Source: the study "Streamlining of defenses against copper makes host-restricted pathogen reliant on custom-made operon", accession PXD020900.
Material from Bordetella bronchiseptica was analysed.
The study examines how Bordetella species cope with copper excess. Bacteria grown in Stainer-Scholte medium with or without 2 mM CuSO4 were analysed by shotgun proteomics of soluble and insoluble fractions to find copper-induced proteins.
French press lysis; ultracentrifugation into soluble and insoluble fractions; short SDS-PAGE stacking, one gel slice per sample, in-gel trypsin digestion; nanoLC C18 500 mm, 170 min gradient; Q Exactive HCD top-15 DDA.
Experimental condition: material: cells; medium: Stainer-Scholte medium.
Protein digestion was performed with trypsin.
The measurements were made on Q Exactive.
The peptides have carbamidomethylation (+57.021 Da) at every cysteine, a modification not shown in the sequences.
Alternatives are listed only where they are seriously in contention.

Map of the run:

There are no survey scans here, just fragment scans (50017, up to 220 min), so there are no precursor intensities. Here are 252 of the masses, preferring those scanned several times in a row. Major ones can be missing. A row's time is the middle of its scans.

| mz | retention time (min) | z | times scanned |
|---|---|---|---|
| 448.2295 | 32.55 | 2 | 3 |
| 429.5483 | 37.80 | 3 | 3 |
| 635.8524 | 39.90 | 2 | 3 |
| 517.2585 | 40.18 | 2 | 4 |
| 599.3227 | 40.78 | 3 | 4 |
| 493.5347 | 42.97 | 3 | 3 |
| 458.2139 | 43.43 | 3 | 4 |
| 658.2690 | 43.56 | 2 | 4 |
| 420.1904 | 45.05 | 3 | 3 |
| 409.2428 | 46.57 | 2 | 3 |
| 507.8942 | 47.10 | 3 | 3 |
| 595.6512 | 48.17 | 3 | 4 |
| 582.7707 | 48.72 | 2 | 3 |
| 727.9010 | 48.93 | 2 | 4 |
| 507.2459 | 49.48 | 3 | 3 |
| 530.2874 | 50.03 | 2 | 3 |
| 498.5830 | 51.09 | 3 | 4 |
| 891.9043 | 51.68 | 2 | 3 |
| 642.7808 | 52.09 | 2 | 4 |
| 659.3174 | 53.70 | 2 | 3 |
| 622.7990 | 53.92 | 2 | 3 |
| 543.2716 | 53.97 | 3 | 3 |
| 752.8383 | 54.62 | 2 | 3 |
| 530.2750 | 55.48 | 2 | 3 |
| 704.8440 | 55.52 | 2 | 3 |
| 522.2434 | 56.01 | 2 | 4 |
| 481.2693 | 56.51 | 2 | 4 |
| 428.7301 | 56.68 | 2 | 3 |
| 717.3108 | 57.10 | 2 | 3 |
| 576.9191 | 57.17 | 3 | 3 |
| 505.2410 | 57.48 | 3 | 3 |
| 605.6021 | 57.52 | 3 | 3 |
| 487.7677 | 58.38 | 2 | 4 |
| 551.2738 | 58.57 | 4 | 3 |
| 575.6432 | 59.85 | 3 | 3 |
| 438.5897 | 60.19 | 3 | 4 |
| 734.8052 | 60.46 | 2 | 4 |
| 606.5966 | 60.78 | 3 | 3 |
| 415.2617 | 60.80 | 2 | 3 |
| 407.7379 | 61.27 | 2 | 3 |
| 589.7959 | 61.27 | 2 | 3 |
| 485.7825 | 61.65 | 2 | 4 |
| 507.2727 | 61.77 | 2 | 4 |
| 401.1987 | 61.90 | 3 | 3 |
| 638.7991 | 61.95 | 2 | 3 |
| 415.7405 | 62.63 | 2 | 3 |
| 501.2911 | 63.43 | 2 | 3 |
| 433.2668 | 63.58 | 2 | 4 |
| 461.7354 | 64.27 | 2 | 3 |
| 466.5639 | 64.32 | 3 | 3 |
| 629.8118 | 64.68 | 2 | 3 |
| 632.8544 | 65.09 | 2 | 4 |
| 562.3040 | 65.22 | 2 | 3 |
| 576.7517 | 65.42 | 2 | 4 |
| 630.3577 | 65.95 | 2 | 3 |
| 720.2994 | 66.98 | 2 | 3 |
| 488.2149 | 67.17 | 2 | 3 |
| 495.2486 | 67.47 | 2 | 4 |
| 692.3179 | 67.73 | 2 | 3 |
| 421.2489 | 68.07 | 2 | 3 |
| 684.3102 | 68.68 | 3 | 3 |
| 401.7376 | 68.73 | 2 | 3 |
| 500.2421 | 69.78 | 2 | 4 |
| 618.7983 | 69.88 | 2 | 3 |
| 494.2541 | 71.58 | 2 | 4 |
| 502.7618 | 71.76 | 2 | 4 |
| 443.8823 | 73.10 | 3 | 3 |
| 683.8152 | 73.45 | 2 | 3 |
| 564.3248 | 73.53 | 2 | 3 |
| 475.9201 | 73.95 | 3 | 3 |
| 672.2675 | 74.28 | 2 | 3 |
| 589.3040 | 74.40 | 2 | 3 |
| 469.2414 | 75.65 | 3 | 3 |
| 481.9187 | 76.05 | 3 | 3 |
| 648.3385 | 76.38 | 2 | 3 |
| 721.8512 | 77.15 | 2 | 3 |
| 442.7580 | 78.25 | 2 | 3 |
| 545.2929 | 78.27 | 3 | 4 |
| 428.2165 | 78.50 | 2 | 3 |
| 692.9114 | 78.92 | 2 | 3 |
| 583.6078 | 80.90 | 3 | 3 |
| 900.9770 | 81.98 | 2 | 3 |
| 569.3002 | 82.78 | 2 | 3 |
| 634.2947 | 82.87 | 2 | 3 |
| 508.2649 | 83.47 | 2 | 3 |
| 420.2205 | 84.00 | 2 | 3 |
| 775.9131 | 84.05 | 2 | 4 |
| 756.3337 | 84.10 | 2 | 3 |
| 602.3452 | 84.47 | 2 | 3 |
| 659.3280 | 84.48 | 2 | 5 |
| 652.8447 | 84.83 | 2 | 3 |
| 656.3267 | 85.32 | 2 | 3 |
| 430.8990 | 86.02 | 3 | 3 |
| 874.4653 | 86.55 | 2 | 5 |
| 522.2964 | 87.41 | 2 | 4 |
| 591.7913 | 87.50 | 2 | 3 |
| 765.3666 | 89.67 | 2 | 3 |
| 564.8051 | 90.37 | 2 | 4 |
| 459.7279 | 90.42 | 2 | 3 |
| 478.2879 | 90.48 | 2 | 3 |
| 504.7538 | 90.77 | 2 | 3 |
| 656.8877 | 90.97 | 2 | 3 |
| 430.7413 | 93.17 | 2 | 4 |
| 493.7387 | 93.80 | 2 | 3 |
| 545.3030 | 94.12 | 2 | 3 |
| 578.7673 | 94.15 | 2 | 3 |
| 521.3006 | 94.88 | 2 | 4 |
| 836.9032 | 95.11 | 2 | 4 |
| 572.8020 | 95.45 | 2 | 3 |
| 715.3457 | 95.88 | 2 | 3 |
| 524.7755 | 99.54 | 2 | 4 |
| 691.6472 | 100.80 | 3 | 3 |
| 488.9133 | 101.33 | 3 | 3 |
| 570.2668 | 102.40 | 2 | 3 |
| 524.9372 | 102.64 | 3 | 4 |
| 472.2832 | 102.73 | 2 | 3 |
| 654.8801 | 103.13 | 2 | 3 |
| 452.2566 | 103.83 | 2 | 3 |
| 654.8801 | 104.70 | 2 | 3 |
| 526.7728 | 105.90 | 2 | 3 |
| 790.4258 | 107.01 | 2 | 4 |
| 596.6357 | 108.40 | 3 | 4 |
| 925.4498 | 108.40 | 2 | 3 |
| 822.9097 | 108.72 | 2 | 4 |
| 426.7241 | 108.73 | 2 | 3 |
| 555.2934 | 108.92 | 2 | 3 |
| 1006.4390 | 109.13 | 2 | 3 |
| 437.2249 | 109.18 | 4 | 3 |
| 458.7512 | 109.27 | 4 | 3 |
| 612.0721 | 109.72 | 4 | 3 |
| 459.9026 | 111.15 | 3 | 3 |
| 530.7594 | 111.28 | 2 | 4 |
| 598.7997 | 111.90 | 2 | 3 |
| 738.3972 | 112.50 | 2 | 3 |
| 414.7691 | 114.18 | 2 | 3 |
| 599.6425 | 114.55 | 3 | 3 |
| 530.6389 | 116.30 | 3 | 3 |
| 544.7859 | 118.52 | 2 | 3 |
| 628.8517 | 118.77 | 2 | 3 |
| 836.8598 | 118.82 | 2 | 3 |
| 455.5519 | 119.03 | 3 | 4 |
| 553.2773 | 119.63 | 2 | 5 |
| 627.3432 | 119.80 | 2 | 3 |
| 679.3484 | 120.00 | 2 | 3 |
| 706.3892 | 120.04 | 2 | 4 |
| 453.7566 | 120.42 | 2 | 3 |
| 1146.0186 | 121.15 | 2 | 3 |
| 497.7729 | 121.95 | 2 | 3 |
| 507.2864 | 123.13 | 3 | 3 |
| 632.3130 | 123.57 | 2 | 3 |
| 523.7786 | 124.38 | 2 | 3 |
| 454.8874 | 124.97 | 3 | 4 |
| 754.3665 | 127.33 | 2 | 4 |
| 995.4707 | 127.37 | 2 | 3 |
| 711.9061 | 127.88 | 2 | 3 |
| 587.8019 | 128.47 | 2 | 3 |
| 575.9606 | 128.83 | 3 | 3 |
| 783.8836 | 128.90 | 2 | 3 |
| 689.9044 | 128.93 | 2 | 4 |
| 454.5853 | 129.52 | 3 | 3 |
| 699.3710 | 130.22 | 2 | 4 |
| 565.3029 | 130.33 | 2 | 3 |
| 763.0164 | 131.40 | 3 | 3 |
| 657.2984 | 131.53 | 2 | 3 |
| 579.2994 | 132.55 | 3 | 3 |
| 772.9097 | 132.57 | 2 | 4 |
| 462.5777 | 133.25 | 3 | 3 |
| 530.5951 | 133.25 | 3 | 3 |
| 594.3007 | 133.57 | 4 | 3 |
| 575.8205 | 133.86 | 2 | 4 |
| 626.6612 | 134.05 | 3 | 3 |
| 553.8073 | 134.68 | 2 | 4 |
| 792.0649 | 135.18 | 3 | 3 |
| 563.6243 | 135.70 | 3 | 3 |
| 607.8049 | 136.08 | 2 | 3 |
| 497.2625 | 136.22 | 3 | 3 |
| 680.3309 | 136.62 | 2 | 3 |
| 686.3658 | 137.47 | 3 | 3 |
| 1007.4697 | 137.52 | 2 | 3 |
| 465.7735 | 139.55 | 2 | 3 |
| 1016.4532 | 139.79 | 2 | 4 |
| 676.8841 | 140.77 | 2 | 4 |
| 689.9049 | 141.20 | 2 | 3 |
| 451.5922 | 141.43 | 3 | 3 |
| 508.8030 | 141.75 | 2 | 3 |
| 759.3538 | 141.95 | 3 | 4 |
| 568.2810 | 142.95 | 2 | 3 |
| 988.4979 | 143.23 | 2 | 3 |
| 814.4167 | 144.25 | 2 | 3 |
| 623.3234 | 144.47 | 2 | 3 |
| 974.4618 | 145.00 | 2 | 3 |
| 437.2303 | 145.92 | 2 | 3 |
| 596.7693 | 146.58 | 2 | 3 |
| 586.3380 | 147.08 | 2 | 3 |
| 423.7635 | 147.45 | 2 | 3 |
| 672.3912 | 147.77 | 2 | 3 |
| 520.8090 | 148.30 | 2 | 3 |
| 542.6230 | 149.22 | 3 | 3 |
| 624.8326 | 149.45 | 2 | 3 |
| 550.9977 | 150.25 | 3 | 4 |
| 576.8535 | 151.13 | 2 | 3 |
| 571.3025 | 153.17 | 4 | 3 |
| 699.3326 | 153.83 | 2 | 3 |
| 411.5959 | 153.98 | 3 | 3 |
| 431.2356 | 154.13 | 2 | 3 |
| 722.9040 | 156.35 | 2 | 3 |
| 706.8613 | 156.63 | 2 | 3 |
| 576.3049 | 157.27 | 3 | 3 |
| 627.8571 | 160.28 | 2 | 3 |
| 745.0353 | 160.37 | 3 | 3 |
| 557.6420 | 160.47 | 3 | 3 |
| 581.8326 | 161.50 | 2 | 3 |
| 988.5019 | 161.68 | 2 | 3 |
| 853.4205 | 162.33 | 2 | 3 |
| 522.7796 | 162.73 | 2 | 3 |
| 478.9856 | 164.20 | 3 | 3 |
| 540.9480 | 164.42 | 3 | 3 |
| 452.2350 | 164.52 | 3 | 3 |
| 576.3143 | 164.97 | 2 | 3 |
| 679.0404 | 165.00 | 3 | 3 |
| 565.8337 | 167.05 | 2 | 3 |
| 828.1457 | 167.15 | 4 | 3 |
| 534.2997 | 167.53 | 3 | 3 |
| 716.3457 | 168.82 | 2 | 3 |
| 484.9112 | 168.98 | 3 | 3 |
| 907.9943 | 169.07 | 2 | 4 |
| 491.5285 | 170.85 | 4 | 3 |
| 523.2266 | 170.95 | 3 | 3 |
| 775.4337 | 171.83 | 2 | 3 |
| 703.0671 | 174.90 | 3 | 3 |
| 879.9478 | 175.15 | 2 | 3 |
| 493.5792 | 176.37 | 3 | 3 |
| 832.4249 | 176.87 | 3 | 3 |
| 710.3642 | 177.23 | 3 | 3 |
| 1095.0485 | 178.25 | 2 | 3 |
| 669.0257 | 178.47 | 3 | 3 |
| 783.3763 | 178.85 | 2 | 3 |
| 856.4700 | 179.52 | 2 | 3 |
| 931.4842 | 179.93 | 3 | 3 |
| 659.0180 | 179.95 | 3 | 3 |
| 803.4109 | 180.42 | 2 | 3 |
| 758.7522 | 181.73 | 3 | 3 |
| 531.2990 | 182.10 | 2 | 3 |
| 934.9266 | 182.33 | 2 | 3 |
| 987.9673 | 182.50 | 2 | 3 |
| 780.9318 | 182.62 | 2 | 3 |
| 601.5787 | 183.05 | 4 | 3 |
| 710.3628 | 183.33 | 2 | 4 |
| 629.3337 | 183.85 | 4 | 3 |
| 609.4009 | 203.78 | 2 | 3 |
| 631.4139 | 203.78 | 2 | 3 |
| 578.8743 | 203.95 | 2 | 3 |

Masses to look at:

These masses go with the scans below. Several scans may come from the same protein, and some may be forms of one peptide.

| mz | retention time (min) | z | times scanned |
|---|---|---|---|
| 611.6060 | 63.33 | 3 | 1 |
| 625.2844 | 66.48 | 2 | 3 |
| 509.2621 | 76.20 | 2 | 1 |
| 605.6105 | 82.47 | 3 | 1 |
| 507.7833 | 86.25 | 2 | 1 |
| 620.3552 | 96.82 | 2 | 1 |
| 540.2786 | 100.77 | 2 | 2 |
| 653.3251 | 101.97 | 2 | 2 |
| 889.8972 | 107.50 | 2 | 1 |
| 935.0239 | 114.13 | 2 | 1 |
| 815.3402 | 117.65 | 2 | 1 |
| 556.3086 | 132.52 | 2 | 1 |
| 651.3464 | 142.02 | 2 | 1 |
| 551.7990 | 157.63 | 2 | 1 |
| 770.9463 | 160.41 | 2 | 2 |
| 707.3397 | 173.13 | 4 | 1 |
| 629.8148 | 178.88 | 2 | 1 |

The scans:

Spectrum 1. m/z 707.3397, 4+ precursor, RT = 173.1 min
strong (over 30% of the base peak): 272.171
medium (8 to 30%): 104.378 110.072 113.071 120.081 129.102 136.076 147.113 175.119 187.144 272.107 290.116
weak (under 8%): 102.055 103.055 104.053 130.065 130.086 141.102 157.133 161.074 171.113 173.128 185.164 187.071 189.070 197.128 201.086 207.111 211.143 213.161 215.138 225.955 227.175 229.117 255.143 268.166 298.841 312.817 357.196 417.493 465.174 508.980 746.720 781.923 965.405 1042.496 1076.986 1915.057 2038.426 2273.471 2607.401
Assignments: no ion series assigned
Proposed peptide: no peptide assigned

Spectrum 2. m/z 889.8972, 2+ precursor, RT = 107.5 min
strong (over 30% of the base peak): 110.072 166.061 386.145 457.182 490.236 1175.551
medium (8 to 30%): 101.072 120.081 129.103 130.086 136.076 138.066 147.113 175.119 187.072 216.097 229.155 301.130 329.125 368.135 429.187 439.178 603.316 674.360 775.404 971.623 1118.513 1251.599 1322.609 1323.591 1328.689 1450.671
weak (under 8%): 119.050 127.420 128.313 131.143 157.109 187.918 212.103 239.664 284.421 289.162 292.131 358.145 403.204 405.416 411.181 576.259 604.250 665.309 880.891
Assignments: no ion series assigned
Proposed peptide: unassigned

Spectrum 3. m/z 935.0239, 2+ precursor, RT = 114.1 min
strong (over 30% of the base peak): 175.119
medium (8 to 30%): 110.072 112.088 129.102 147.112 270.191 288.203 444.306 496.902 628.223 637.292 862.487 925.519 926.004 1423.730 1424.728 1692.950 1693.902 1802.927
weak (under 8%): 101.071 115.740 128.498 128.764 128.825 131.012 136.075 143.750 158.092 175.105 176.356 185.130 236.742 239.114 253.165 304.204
Assignments: no ion series assigned
Proposed peptide: not identified

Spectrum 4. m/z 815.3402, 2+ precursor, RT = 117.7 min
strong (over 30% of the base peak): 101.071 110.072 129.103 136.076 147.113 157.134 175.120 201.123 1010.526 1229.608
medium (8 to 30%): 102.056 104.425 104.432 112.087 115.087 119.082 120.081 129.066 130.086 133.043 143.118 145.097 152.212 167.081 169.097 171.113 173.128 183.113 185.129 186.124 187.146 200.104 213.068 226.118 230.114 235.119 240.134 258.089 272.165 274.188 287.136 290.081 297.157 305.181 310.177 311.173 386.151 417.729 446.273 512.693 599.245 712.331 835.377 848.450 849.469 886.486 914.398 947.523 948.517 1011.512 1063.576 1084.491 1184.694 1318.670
Assignments: 147.113 y1 +K, 310.177 y2 +Y, 599.245 y4 +CE, 712.331 y5 +L, 914.398 y7 +SD, 1084.491 y9 +GI, 258.089 b2 +CP, 386.151 b3 +Q, 129.103 y1-H2O, 130.086 y1-NH3, 133.043 a1, 101.071 imm. Q, 102.056 imm. E, 136.076 imm. Y
Proposed peptide: CPQCGISDLCEYK - 0.99
Protein: Endonuclease III (nth, A0ABR4RK34)

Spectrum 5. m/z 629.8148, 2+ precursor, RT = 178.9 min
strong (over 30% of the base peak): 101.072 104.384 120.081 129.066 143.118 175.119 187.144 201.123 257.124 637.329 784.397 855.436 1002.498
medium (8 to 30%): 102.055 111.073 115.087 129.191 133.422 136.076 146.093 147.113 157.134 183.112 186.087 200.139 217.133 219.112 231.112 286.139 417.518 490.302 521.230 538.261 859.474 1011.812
Assignments: 175.119 y1 +R, 538.261 y4 +TFD, 637.329 y5 +V, 784.397 y6 +F, 855.436 y7 +A, 1002.498 y8 +F, 129.066 b2 +AG, 257.124 b3 +Q, 521.230 y4-NH3, 101.072 a2, 183.112 internal VT-H2O, 186.087 internal GQ, 201.123 internal VT, 219.112 internal FA, 120.081 imm. F
Proposed peptide: AGQFAFVTFDR - 0.99
Protein: Ferric reductase-like transmembrane component (L490_1565, A0ABR4RDD6)

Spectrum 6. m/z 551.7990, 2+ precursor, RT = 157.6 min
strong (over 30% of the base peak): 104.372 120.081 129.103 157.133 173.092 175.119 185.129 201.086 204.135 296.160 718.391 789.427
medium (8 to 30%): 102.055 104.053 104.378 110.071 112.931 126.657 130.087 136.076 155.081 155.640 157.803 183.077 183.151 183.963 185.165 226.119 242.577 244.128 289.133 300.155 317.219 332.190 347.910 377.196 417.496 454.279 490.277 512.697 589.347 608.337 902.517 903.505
Assignments: 175.119 y1 +R, 377.196 y3 +AM, 490.277 y4 +I, 589.347 y5 +V, 718.391 y6 +E, 789.427 y7 +A, 902.517 y8 +L, 201.086 b2 +EA, 289.133 y2-NH3, 183.077 b2-H2O, 296.160 b3-H2O, 102.055 a1, 173.092 a2, 300.155 internal AEV, 104.053 imm. M
Proposed peptide: EALAEVIAMR - 0.99
Protein: Transcriptional regulator, TetR family (L490_4124, A0ABR4RI81)

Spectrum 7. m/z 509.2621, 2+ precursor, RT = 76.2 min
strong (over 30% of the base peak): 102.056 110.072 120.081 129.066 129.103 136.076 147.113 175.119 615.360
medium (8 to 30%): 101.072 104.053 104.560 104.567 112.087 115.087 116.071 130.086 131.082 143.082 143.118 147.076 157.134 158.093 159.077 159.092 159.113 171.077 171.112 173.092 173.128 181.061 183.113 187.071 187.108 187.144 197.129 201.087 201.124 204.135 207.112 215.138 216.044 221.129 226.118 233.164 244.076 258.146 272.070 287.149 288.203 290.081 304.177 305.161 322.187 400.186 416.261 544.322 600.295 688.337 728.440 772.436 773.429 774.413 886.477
Assignments: 175.119 y1 +R, 416.261 y4 +GLA, 544.322 y5 +Q, 615.360 y6 +A, 728.440 y7 +I, 290.081 b2 +EC, 158.093 y1-NH3, 272.070 b2-H2O, 102.056 a1, 101.072 imm. Q, 112.087 imm. R-NH3
Proposed peptide: ECIAQGLAR - 0.85
Protein: FCD domain protein (L490_0086, A0ABR4RJQ1)

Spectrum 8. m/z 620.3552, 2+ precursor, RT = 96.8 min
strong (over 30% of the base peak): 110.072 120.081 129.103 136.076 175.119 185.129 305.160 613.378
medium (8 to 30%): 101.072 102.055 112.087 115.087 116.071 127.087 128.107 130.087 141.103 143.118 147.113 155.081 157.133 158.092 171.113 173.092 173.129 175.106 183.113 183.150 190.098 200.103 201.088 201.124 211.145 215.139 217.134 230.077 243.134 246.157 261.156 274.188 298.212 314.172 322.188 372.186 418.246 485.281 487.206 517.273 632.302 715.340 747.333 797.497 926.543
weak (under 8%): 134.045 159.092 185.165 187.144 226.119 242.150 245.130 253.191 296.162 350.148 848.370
Assignments: 147.113 y1 +K, 613.378 y6, 797.497 y8 +AL, 926.543 y9 +E, 201.088 b2 +EA, 314.172 b3 +L, 129.103 y1-H2O, 130.087 y1-NH3, 296.162 b3-H2O, 102.055 a1, 173.092 a2, 112.087 imm. R-NH3
Proposed peptide: EALEALPGVGRK - 0.90
Protein: Endonuclease III (nth, A0ABR4RK34)

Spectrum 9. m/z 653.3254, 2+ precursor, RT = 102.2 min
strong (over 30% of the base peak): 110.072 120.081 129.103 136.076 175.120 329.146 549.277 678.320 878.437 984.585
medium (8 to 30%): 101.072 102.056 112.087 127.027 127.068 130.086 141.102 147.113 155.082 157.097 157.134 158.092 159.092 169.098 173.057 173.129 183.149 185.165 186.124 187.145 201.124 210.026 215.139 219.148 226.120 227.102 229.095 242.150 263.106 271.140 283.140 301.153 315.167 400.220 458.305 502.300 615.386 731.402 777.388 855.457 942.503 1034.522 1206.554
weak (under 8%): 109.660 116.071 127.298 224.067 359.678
Assignments: 175.120 y1 +R, 549.277 y5, 678.320 y6 +E, 777.388 y7 +V, 878.437 y8 +T, 1034.522 y10 +GV, 157.097 b2 +VG, 329.146 b4 +DG, 158.092 y1-NH3, 129.103 a2, 301.153 a4, 102.056 imm. E, 112.087 imm. R-NH3, 136.076 imm. Y
Proposed peptide: VGDGVTVEGPYGR - 0.99
Protein: Ferric reductase-like transmembrane component (L490_1565, A0ABR4RDD6)

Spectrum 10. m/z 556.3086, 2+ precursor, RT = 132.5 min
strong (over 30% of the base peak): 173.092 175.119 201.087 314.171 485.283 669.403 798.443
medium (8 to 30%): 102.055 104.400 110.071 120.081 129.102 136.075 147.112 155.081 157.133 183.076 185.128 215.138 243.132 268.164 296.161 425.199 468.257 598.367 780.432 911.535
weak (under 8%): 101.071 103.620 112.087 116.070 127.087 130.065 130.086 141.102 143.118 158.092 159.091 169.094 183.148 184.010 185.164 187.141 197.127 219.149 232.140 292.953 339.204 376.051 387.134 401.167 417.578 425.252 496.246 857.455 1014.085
Relative to scan 8, the neutral mass is about 128.09 Da lighter. Shared peaks include scan 8's b2 and b3. Shifted by that mass: scan 8's y6 to 485.283 (y5 here), y8 to 669.403 (y7 here), y9 to 798.443 (y8 here).
Assignments: 175.119 y1 +R, 232.140 y2 +G, 485.283 y5 +PGV, 598.367 y6 +L, 669.403 y7 +A, 798.443 y8 +E, 911.535 y9 +L, 201.087 b2 +EA, 314.171 b3 +L, 158.092 y1-NH3, 468.257 y5-NH3, 780.432 y8-H2O, 183.076 b2-H2O, 296.161 b3-H2O, 425.199 b4-H2O, 102.055 a1, 173.092 a2, 127.087 internal PG-CO, 155.081 internal PG, 157.133 internal AL-CO, 185.128 internal AL, 215.138 internal LE-CO, 243.132 internal LE, 268.164 internal LPG, 339.204 internal ALPG, 112.087 imm. R-NH3
Proposed peptide: EALEALPGVGR - 0.99
Protein: Endonuclease III (nth, A0ABR4RK34)

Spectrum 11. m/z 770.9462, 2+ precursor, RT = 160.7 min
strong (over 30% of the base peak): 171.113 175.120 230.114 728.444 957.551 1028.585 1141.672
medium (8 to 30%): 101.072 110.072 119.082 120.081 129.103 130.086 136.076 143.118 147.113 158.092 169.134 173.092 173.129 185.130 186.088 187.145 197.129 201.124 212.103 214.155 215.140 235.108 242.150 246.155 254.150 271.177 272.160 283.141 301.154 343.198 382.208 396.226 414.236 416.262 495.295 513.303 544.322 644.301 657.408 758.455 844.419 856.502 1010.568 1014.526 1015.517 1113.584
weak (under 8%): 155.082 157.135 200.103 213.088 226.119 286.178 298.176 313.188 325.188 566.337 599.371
Assignments: 175.120 y1 +R, 246.155 y2 +A, 416.262 y4 +GI, 544.322 y5 +Q, 657.408 y6 +I, 728.444 y7 +A, 856.502 y8 +Q, 957.551 y9 +T, 1028.585 y10 +A, 1141.672 y11 +L, 171.113 b2 +VA, 272.160 b3 +T, 513.303 b5 +QL, 158.092 y1-NH3, 1010.568 y10-H2O, 254.150 b3-H2O, 382.208 b4-H2O, 495.295 b5-H2O, 566.337 b6-H2O, 143.118 a2, 155.082 internal AT-H2O, 157.135 internal LA-CO, 173.092 internal AT, 185.130 internal LA, 186.088 internal QG, 200.103 internal QA, 212.103 internal TQ-H2O, 214.155 internal QL-CO, 230.114 internal TQ, 242.150 internal QL, 283.141 internal ATQ-H2O, 286.178 internal LAT, 301.154 internal ATQ, 313.188 internal QLA, 325.188 internal TQL-H2O, 343.198 internal TQL, 414.236 internal ATQL, 101.072 imm. Q
Proposed peptide: VATQLATQAIQGIAR - 0.99
Protein: Transcriptional regulator, TetR family (L490_4124, A0ABR4RI81)

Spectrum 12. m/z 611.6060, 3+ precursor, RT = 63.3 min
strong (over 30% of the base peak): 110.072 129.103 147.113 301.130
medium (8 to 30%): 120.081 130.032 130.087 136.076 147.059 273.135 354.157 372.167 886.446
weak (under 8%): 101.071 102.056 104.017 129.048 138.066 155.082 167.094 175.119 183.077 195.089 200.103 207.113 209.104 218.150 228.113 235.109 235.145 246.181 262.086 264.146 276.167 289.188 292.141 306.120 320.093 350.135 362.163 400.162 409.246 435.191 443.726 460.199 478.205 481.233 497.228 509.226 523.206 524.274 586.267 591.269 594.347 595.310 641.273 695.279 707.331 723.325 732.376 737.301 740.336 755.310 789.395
Assignments: no ion series assigned
Proposed peptide: none found

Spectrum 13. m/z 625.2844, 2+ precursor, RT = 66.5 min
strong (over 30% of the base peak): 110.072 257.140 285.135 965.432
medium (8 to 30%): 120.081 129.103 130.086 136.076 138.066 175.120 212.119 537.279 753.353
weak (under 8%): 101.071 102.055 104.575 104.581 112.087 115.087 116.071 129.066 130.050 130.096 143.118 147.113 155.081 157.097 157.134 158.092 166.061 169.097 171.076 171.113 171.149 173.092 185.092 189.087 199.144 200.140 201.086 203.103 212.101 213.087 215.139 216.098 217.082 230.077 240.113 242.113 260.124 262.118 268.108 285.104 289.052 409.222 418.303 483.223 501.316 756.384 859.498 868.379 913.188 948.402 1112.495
Assignments: 175.120 y1 +R, 409.222 y3 +AY, 537.279 y4 +Q, 753.353 y6 +TD, 868.379 y7 +D, 965.432 y8 +P, 483.223 y8++, 1112.495 y9 +F, 285.135 b2 +HF, 158.092 y1-NH3, 948.402 y8-NH3, 257.140 a2, 185.092 internal PD-CO, 189.087 internal DT-CO, 213.087 internal PD, 217.082 internal DT, 101.071 imm. Q, 110.072 imm. H, 112.087 imm. R-NH3, 120.081 imm. F, 136.076 imm. Y
Proposed peptide: HFPDTDQAYR - 0.99
Protein: 2-C-methyl-D-erythritol 2,4-cyclodiphosphate synthase (ispF, Q7WCW4)

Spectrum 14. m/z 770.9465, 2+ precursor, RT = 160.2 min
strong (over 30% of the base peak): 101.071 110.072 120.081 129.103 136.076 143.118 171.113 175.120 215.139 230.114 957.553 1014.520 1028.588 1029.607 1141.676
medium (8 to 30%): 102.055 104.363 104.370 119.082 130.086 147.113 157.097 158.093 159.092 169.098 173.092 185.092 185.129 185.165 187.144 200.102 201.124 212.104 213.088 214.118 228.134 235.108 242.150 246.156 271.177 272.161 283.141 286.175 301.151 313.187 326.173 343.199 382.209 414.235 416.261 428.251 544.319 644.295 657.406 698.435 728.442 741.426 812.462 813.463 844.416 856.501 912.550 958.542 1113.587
The same precursor as scan 11. Shared peaks include that scan's y4, y5, y6, y7, y8, y9, y10 and y11.
Assignments: 175.120 y1 +R, 246.156 y2 +A, 416.261 y4 +GI, 544.319 y5 +Q, 657.406 y6 +I, 728.442 y7 +A, 856.501 y8 +Q, 957.553 y9 +T, 1028.588 y10 +A, 1141.676 y11 +L, 171.113 b2 +VA, 272.161 b3 +T, 158.093 y1-NH3, 382.209 b4-H2O, 143.118 a2, 242.150 internal GIA, 283.141 internal ATQ-H2O, 286.175 internal LAT, 301.151 internal ATQ, 313.187 internal QLA, 343.199 internal TQL, 414.235 internal ATQL, 101.071 imm. Q
Proposed peptide: VATQLATQAIQGIAR - 0.99
Protein: Transcriptional regulator, TetR family (L490_4124, A0ABR4RI81)

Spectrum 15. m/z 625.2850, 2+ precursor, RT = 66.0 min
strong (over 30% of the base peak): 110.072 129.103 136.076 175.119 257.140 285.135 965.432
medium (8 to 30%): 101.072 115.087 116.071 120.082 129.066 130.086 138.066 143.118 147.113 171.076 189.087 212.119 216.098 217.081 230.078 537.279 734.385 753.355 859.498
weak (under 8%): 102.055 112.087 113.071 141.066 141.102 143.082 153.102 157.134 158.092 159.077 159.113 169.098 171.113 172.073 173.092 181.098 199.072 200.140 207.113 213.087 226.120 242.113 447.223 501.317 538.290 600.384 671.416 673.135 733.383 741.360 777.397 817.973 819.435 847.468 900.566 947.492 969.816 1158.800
Same precursor as scan 13. The peaks in common include that scan's b2, y1, y4, y6 and y8.
Assignments: 175.119 y1 +R, 537.279 y4 +QAY, 753.355 y6 +TD, 965.432 y8 +PD, 285.135 b2 +HF, 158.092 y1-NH3, 257.140 a2, 189.087 internal DT-CO, 199.072 internal DT-H2O, 213.087 internal PD, 217.081 internal DT, 101.072 imm. Q, 110.072 imm. H, 112.087 imm. R-NH3, 120.082 imm. F, 136.076 imm. Y
Proposed peptide: HFPDTDQAYR - 0.90
Protein: 2-C-methyl-D-erythritol 2,4-cyclodiphosphate synthase (ispF, Q7WCW4)

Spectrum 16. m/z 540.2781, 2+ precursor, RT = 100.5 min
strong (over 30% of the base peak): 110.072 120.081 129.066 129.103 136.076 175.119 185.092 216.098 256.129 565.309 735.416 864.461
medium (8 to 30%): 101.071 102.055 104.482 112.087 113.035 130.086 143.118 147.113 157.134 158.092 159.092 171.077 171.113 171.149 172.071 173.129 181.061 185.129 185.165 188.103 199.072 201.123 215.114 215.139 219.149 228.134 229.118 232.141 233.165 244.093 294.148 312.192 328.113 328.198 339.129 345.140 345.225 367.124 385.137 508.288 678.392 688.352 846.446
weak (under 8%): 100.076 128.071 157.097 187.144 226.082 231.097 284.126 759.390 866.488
Assignments: 175.119 y1 +R, 232.141 y2 +G, 345.225 y3 +L, 508.288 y4 +Y, 565.309 y5 +G, 678.392 y6 +L, 735.416 y7 +G, 864.461 y8 +E, 216.098 b2 +TN, 345.140 b3 +E, 158.092 y1-NH3, 215.114 y2-NH3, 328.198 y3-NH3, 846.446 y8-H2O, 199.072 b2-NH3, 328.113 b3-NH3, 385.137 b4-NH3, 188.103 a2, 143.118 internal GL-CO, 171.113 internal GL, 226.082 internal NE-H2O, 228.134 internal GLG, 244.093 internal NE, 102.055 imm. E, 112.087 imm. R-NH3, 136.076 imm. Y
Proposed peptide: TNEGLGYLGR - 0.99
Protein: 2-C-methyl-D-erythritol 2,4-cyclodiphosphate synthase (ispF, Q7WCW4)

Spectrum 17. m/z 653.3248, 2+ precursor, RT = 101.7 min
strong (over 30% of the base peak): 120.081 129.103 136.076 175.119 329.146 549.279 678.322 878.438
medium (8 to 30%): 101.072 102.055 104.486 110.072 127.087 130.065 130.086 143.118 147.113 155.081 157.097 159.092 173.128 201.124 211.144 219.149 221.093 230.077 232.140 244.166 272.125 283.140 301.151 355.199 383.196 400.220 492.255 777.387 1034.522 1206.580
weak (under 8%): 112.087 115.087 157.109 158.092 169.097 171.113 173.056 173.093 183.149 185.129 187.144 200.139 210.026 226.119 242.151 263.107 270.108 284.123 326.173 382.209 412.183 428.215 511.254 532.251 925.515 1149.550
The same precursor as scan 9. Shared peaks include that scan's b2, b4, y1, y5, y6, y7, y8 and y10.
Assignments: 175.119 y1 +R, 232.140 y2 +G, 492.255 y4 +PY, 549.279 y5 +G, 678.322 y6 +E, 777.387 y7 +V, 878.438 y8 +T, 1034.522 y10 +GV, 1149.550 y11 +D, 1206.580 y12 +G, 157.097 b2 +VG, 272.125 b3 +D, 329.146 b4 +G, 428.215 b5 +V, 157.109 y1-H2O, 158.092 y1-NH3, 532.251 y5-NH3, 511.254 b6-H2O, 129.103 a2, 301.151 a4, 400.220 a5, 127.087 internal GP-CO, 155.081 internal GP, 173.056 internal GD, 173.128 internal VT-CO, 201.124 internal VT, 221.093 internal YG, 230.077 internal GDG, 284.123 internal EGP, 383.196 internal VEGP, 102.055 imm. E, 112.087 imm. R-NH3, 136.076 imm. Y
Proposed peptide: VGDGVTVEGPYGR - 0.99
Protein: Ferric reductase-like transmembrane component (L490_1565, A0ABR4RDD6)

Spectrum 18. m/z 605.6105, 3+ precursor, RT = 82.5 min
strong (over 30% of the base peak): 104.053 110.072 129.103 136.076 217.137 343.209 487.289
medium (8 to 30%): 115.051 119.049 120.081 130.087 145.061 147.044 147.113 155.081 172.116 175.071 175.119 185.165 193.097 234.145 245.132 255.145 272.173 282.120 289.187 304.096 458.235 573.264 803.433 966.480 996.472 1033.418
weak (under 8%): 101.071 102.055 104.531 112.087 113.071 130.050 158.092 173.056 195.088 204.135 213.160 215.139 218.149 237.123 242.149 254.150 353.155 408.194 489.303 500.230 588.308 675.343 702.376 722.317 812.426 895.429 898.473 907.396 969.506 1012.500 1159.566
Assignments: 147.113 y1 +K, 218.149 y2 +A, 289.187 y3 +A, 489.303 y5 +SI, 812.426 y8 +ADH, 1012.500 y10 +AE, 1159.566 y11 +F, 173.056 b2 +DG, 304.096 b3 +M, 129.103 y1-H2O, 130.087 y1-NH3, 145.061 a2, 282.120 internal SGH, 353.155 internal ASGH, 102.055 imm. E, 104.053 imm. M, 110.072 imm. H, 120.081 imm. F
Proposed peptide: DGMASGHFAEADHSIAAK - 0.99
Protein: Transcriptional regulator, TetR family (L490_4124, A0ABR4RI81)

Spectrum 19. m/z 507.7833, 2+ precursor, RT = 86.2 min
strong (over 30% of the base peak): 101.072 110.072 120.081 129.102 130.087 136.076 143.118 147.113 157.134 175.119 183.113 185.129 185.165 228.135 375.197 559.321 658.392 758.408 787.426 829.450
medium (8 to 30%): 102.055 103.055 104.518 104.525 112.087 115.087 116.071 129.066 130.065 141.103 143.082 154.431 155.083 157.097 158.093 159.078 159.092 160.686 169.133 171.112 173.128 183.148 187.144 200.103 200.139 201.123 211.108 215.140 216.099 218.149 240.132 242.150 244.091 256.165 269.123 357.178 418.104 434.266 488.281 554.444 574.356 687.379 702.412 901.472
Assignments: 175.119 y1 +R, 375.197 y3 +AE, 488.281 y4 +L, 559.321 y5 +A, 658.392 y6 +V, 787.426 y7 +E, 901.472 y8 +N, 228.135 b2 +LN, 357.178 b3 +E, 158.093 y1-NH3, 211.108 b2-NH3, 200.139 a2, 256.165 internal ALA, 102.055 imm. E, 112.087 imm. R-NH3
Proposed peptide: LNEVALAER - 0.99
Protein: FCD domain protein (L490_0086, A0ABR4RJQ1)

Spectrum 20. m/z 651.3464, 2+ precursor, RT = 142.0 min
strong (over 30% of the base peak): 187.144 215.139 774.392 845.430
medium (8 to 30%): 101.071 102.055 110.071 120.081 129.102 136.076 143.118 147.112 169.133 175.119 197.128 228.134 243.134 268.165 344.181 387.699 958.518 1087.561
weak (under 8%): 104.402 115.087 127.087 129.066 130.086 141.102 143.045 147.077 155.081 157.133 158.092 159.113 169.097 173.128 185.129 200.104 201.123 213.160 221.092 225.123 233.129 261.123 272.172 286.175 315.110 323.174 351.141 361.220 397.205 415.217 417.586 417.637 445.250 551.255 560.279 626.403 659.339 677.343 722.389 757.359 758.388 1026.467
Assignments: 175.119 y1 +R, 361.220 y3 +SV, 677.343 y6 +GCV, 774.392 y7 +P, 387.699 y7++, 845.430 y8 +A, 958.518 y9 +L, 1087.561 y10 +E, 215.139 b2 +TL, 344.181 b3 +E, 158.092 y1-NH3, 757.359 y7-NH3, 197.128 b2-H2O, 187.144 a2, 127.087 internal PG-CO, 141.102 internal AP-CO, 155.081 internal PG, 157.133 internal LA-CO, 169.097 internal AP, 185.129 internal LA, 225.123 internal LE-H2O, 243.134 internal LE, 268.165 internal VSV-H2O, 286.175 internal VSV, 315.110 internal PGC, 102.055 imm. E
Proposed peptide: TLELAPGCVSVR - 0.99
Protein: NodB homology domain-containing protein (wbmS, A0A0H3LGE5)

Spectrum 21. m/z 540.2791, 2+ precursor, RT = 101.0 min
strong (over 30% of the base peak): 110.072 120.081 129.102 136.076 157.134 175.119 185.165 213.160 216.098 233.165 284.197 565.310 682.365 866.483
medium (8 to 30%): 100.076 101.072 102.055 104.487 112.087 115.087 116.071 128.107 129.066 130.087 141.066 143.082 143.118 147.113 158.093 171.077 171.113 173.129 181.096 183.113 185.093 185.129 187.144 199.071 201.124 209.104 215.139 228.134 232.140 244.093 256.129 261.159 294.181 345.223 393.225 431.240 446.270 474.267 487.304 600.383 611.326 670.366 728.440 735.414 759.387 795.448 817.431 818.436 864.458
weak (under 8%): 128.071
Same precursor as scan 16. The peaks in common include that scan's b2, y1, y2, y3, y5, y7 and y8.
Assignments: 175.119 y1 +R, 232.140 y2 +G, 345.223 y3 +L, 565.310 y5 +GY, 735.414 y7 +GL, 864.458 y8 +E, 216.098 b2 +TN, 158.093 y1-NH3, 199.071 b2-NH3, 228.134 internal GLG, 102.055 imm. E, 112.087 imm. R-NH3, 136.076 imm. Y
Proposed peptide: TNEGLGYLGR - 0.99
Protein: 2-C-methyl-D-erythritol 2,4-cyclodiphosphate synthase (ispF, Q7WCW4)
Probably mixed in: LVALAHALDR (2+), giving 213.160 b2, 284.197 b3, 474.267 y4, 611.326 y5, 682.365 y6, 795.448 y7, 866.483 y8

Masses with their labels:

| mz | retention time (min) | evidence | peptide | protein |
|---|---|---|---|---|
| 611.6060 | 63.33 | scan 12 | not assigned | - |
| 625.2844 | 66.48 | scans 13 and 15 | HFPDTDQAYR | ispF |
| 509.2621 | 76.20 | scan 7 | ECIAQGLAR | FCD domain protein (A0ABR4RJQ1) |
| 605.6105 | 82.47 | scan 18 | DGMASGHFAEADHSIAAK | Transcriptional regulator, TetR family (A0ABR4RI81) |
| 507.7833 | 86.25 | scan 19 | LNEVALAER | FCD domain protein (A0ABR4RJQ1) |
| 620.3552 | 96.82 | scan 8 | EALEALPGVGRK | nth |
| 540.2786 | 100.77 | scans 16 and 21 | TNEGLGYLGR | ispF |
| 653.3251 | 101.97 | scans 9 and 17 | VGDGVTVEGPYGR | Ferric reductase-like transmembrane component (A0ABR4RDD6) |
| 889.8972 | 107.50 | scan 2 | not assigned | - |
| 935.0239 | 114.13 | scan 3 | not assigned | - |
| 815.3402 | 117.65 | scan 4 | CPQCGISDLCEYK | nth |
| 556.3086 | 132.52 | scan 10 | EALEALPGVGR | nth |
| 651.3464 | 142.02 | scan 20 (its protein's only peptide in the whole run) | TLELAPGCVSVR | wbmS (rests on one peptide) |
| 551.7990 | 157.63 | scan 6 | EALAEVIAMR | Transcriptional regulator, TetR family (A0ABR4RI81) |
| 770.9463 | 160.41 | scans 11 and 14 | VATQLATQAIQGIAR | Transcriptional regulator, TetR family (A0ABR4RI81) |
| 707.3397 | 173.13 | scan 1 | not assigned | - |
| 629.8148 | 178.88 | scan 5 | AGQFAFVTFDR | Ferric reductase-like transmembrane component (A0ABR4RDD6) |

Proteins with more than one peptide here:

- Scans 4, 8 and 10: 3 peptides of Endonuclease III (nth, A0ABR4RK34). These scans cover residues 109-120 and 194-206 of its 211 residues.
- Scans 5, 9 and 17: 2 peptides of Ferric reductase-like transmembrane component (L490_1565, A0ABR4RDD6). These scans cover residues 253-263 and 302-314 of its 446 residues.
- Scans 6, 11, 14 and 18: 3 peptides of Transcriptional regulator, TetR family (L490_4124, A0ABR4RI81). These scans cover residues 127-136, 149-166 and 193-207 of its 212 residues.
- Scans 7 and 19: 2 peptides of FCD domain protein (L490_0086, A0ABR4RJQ1). These scans cover residues 42-50 and 220-228 of its 240 residues.
- Scans 13, 15, 16 and 21: 2 peptides of 2-C-methyl-D-erythritol 2,4-cyclodiphosphate synthase (ispF, Q7WCW4). These scans cover residues 64-73 and 137-146 of its 162 residues.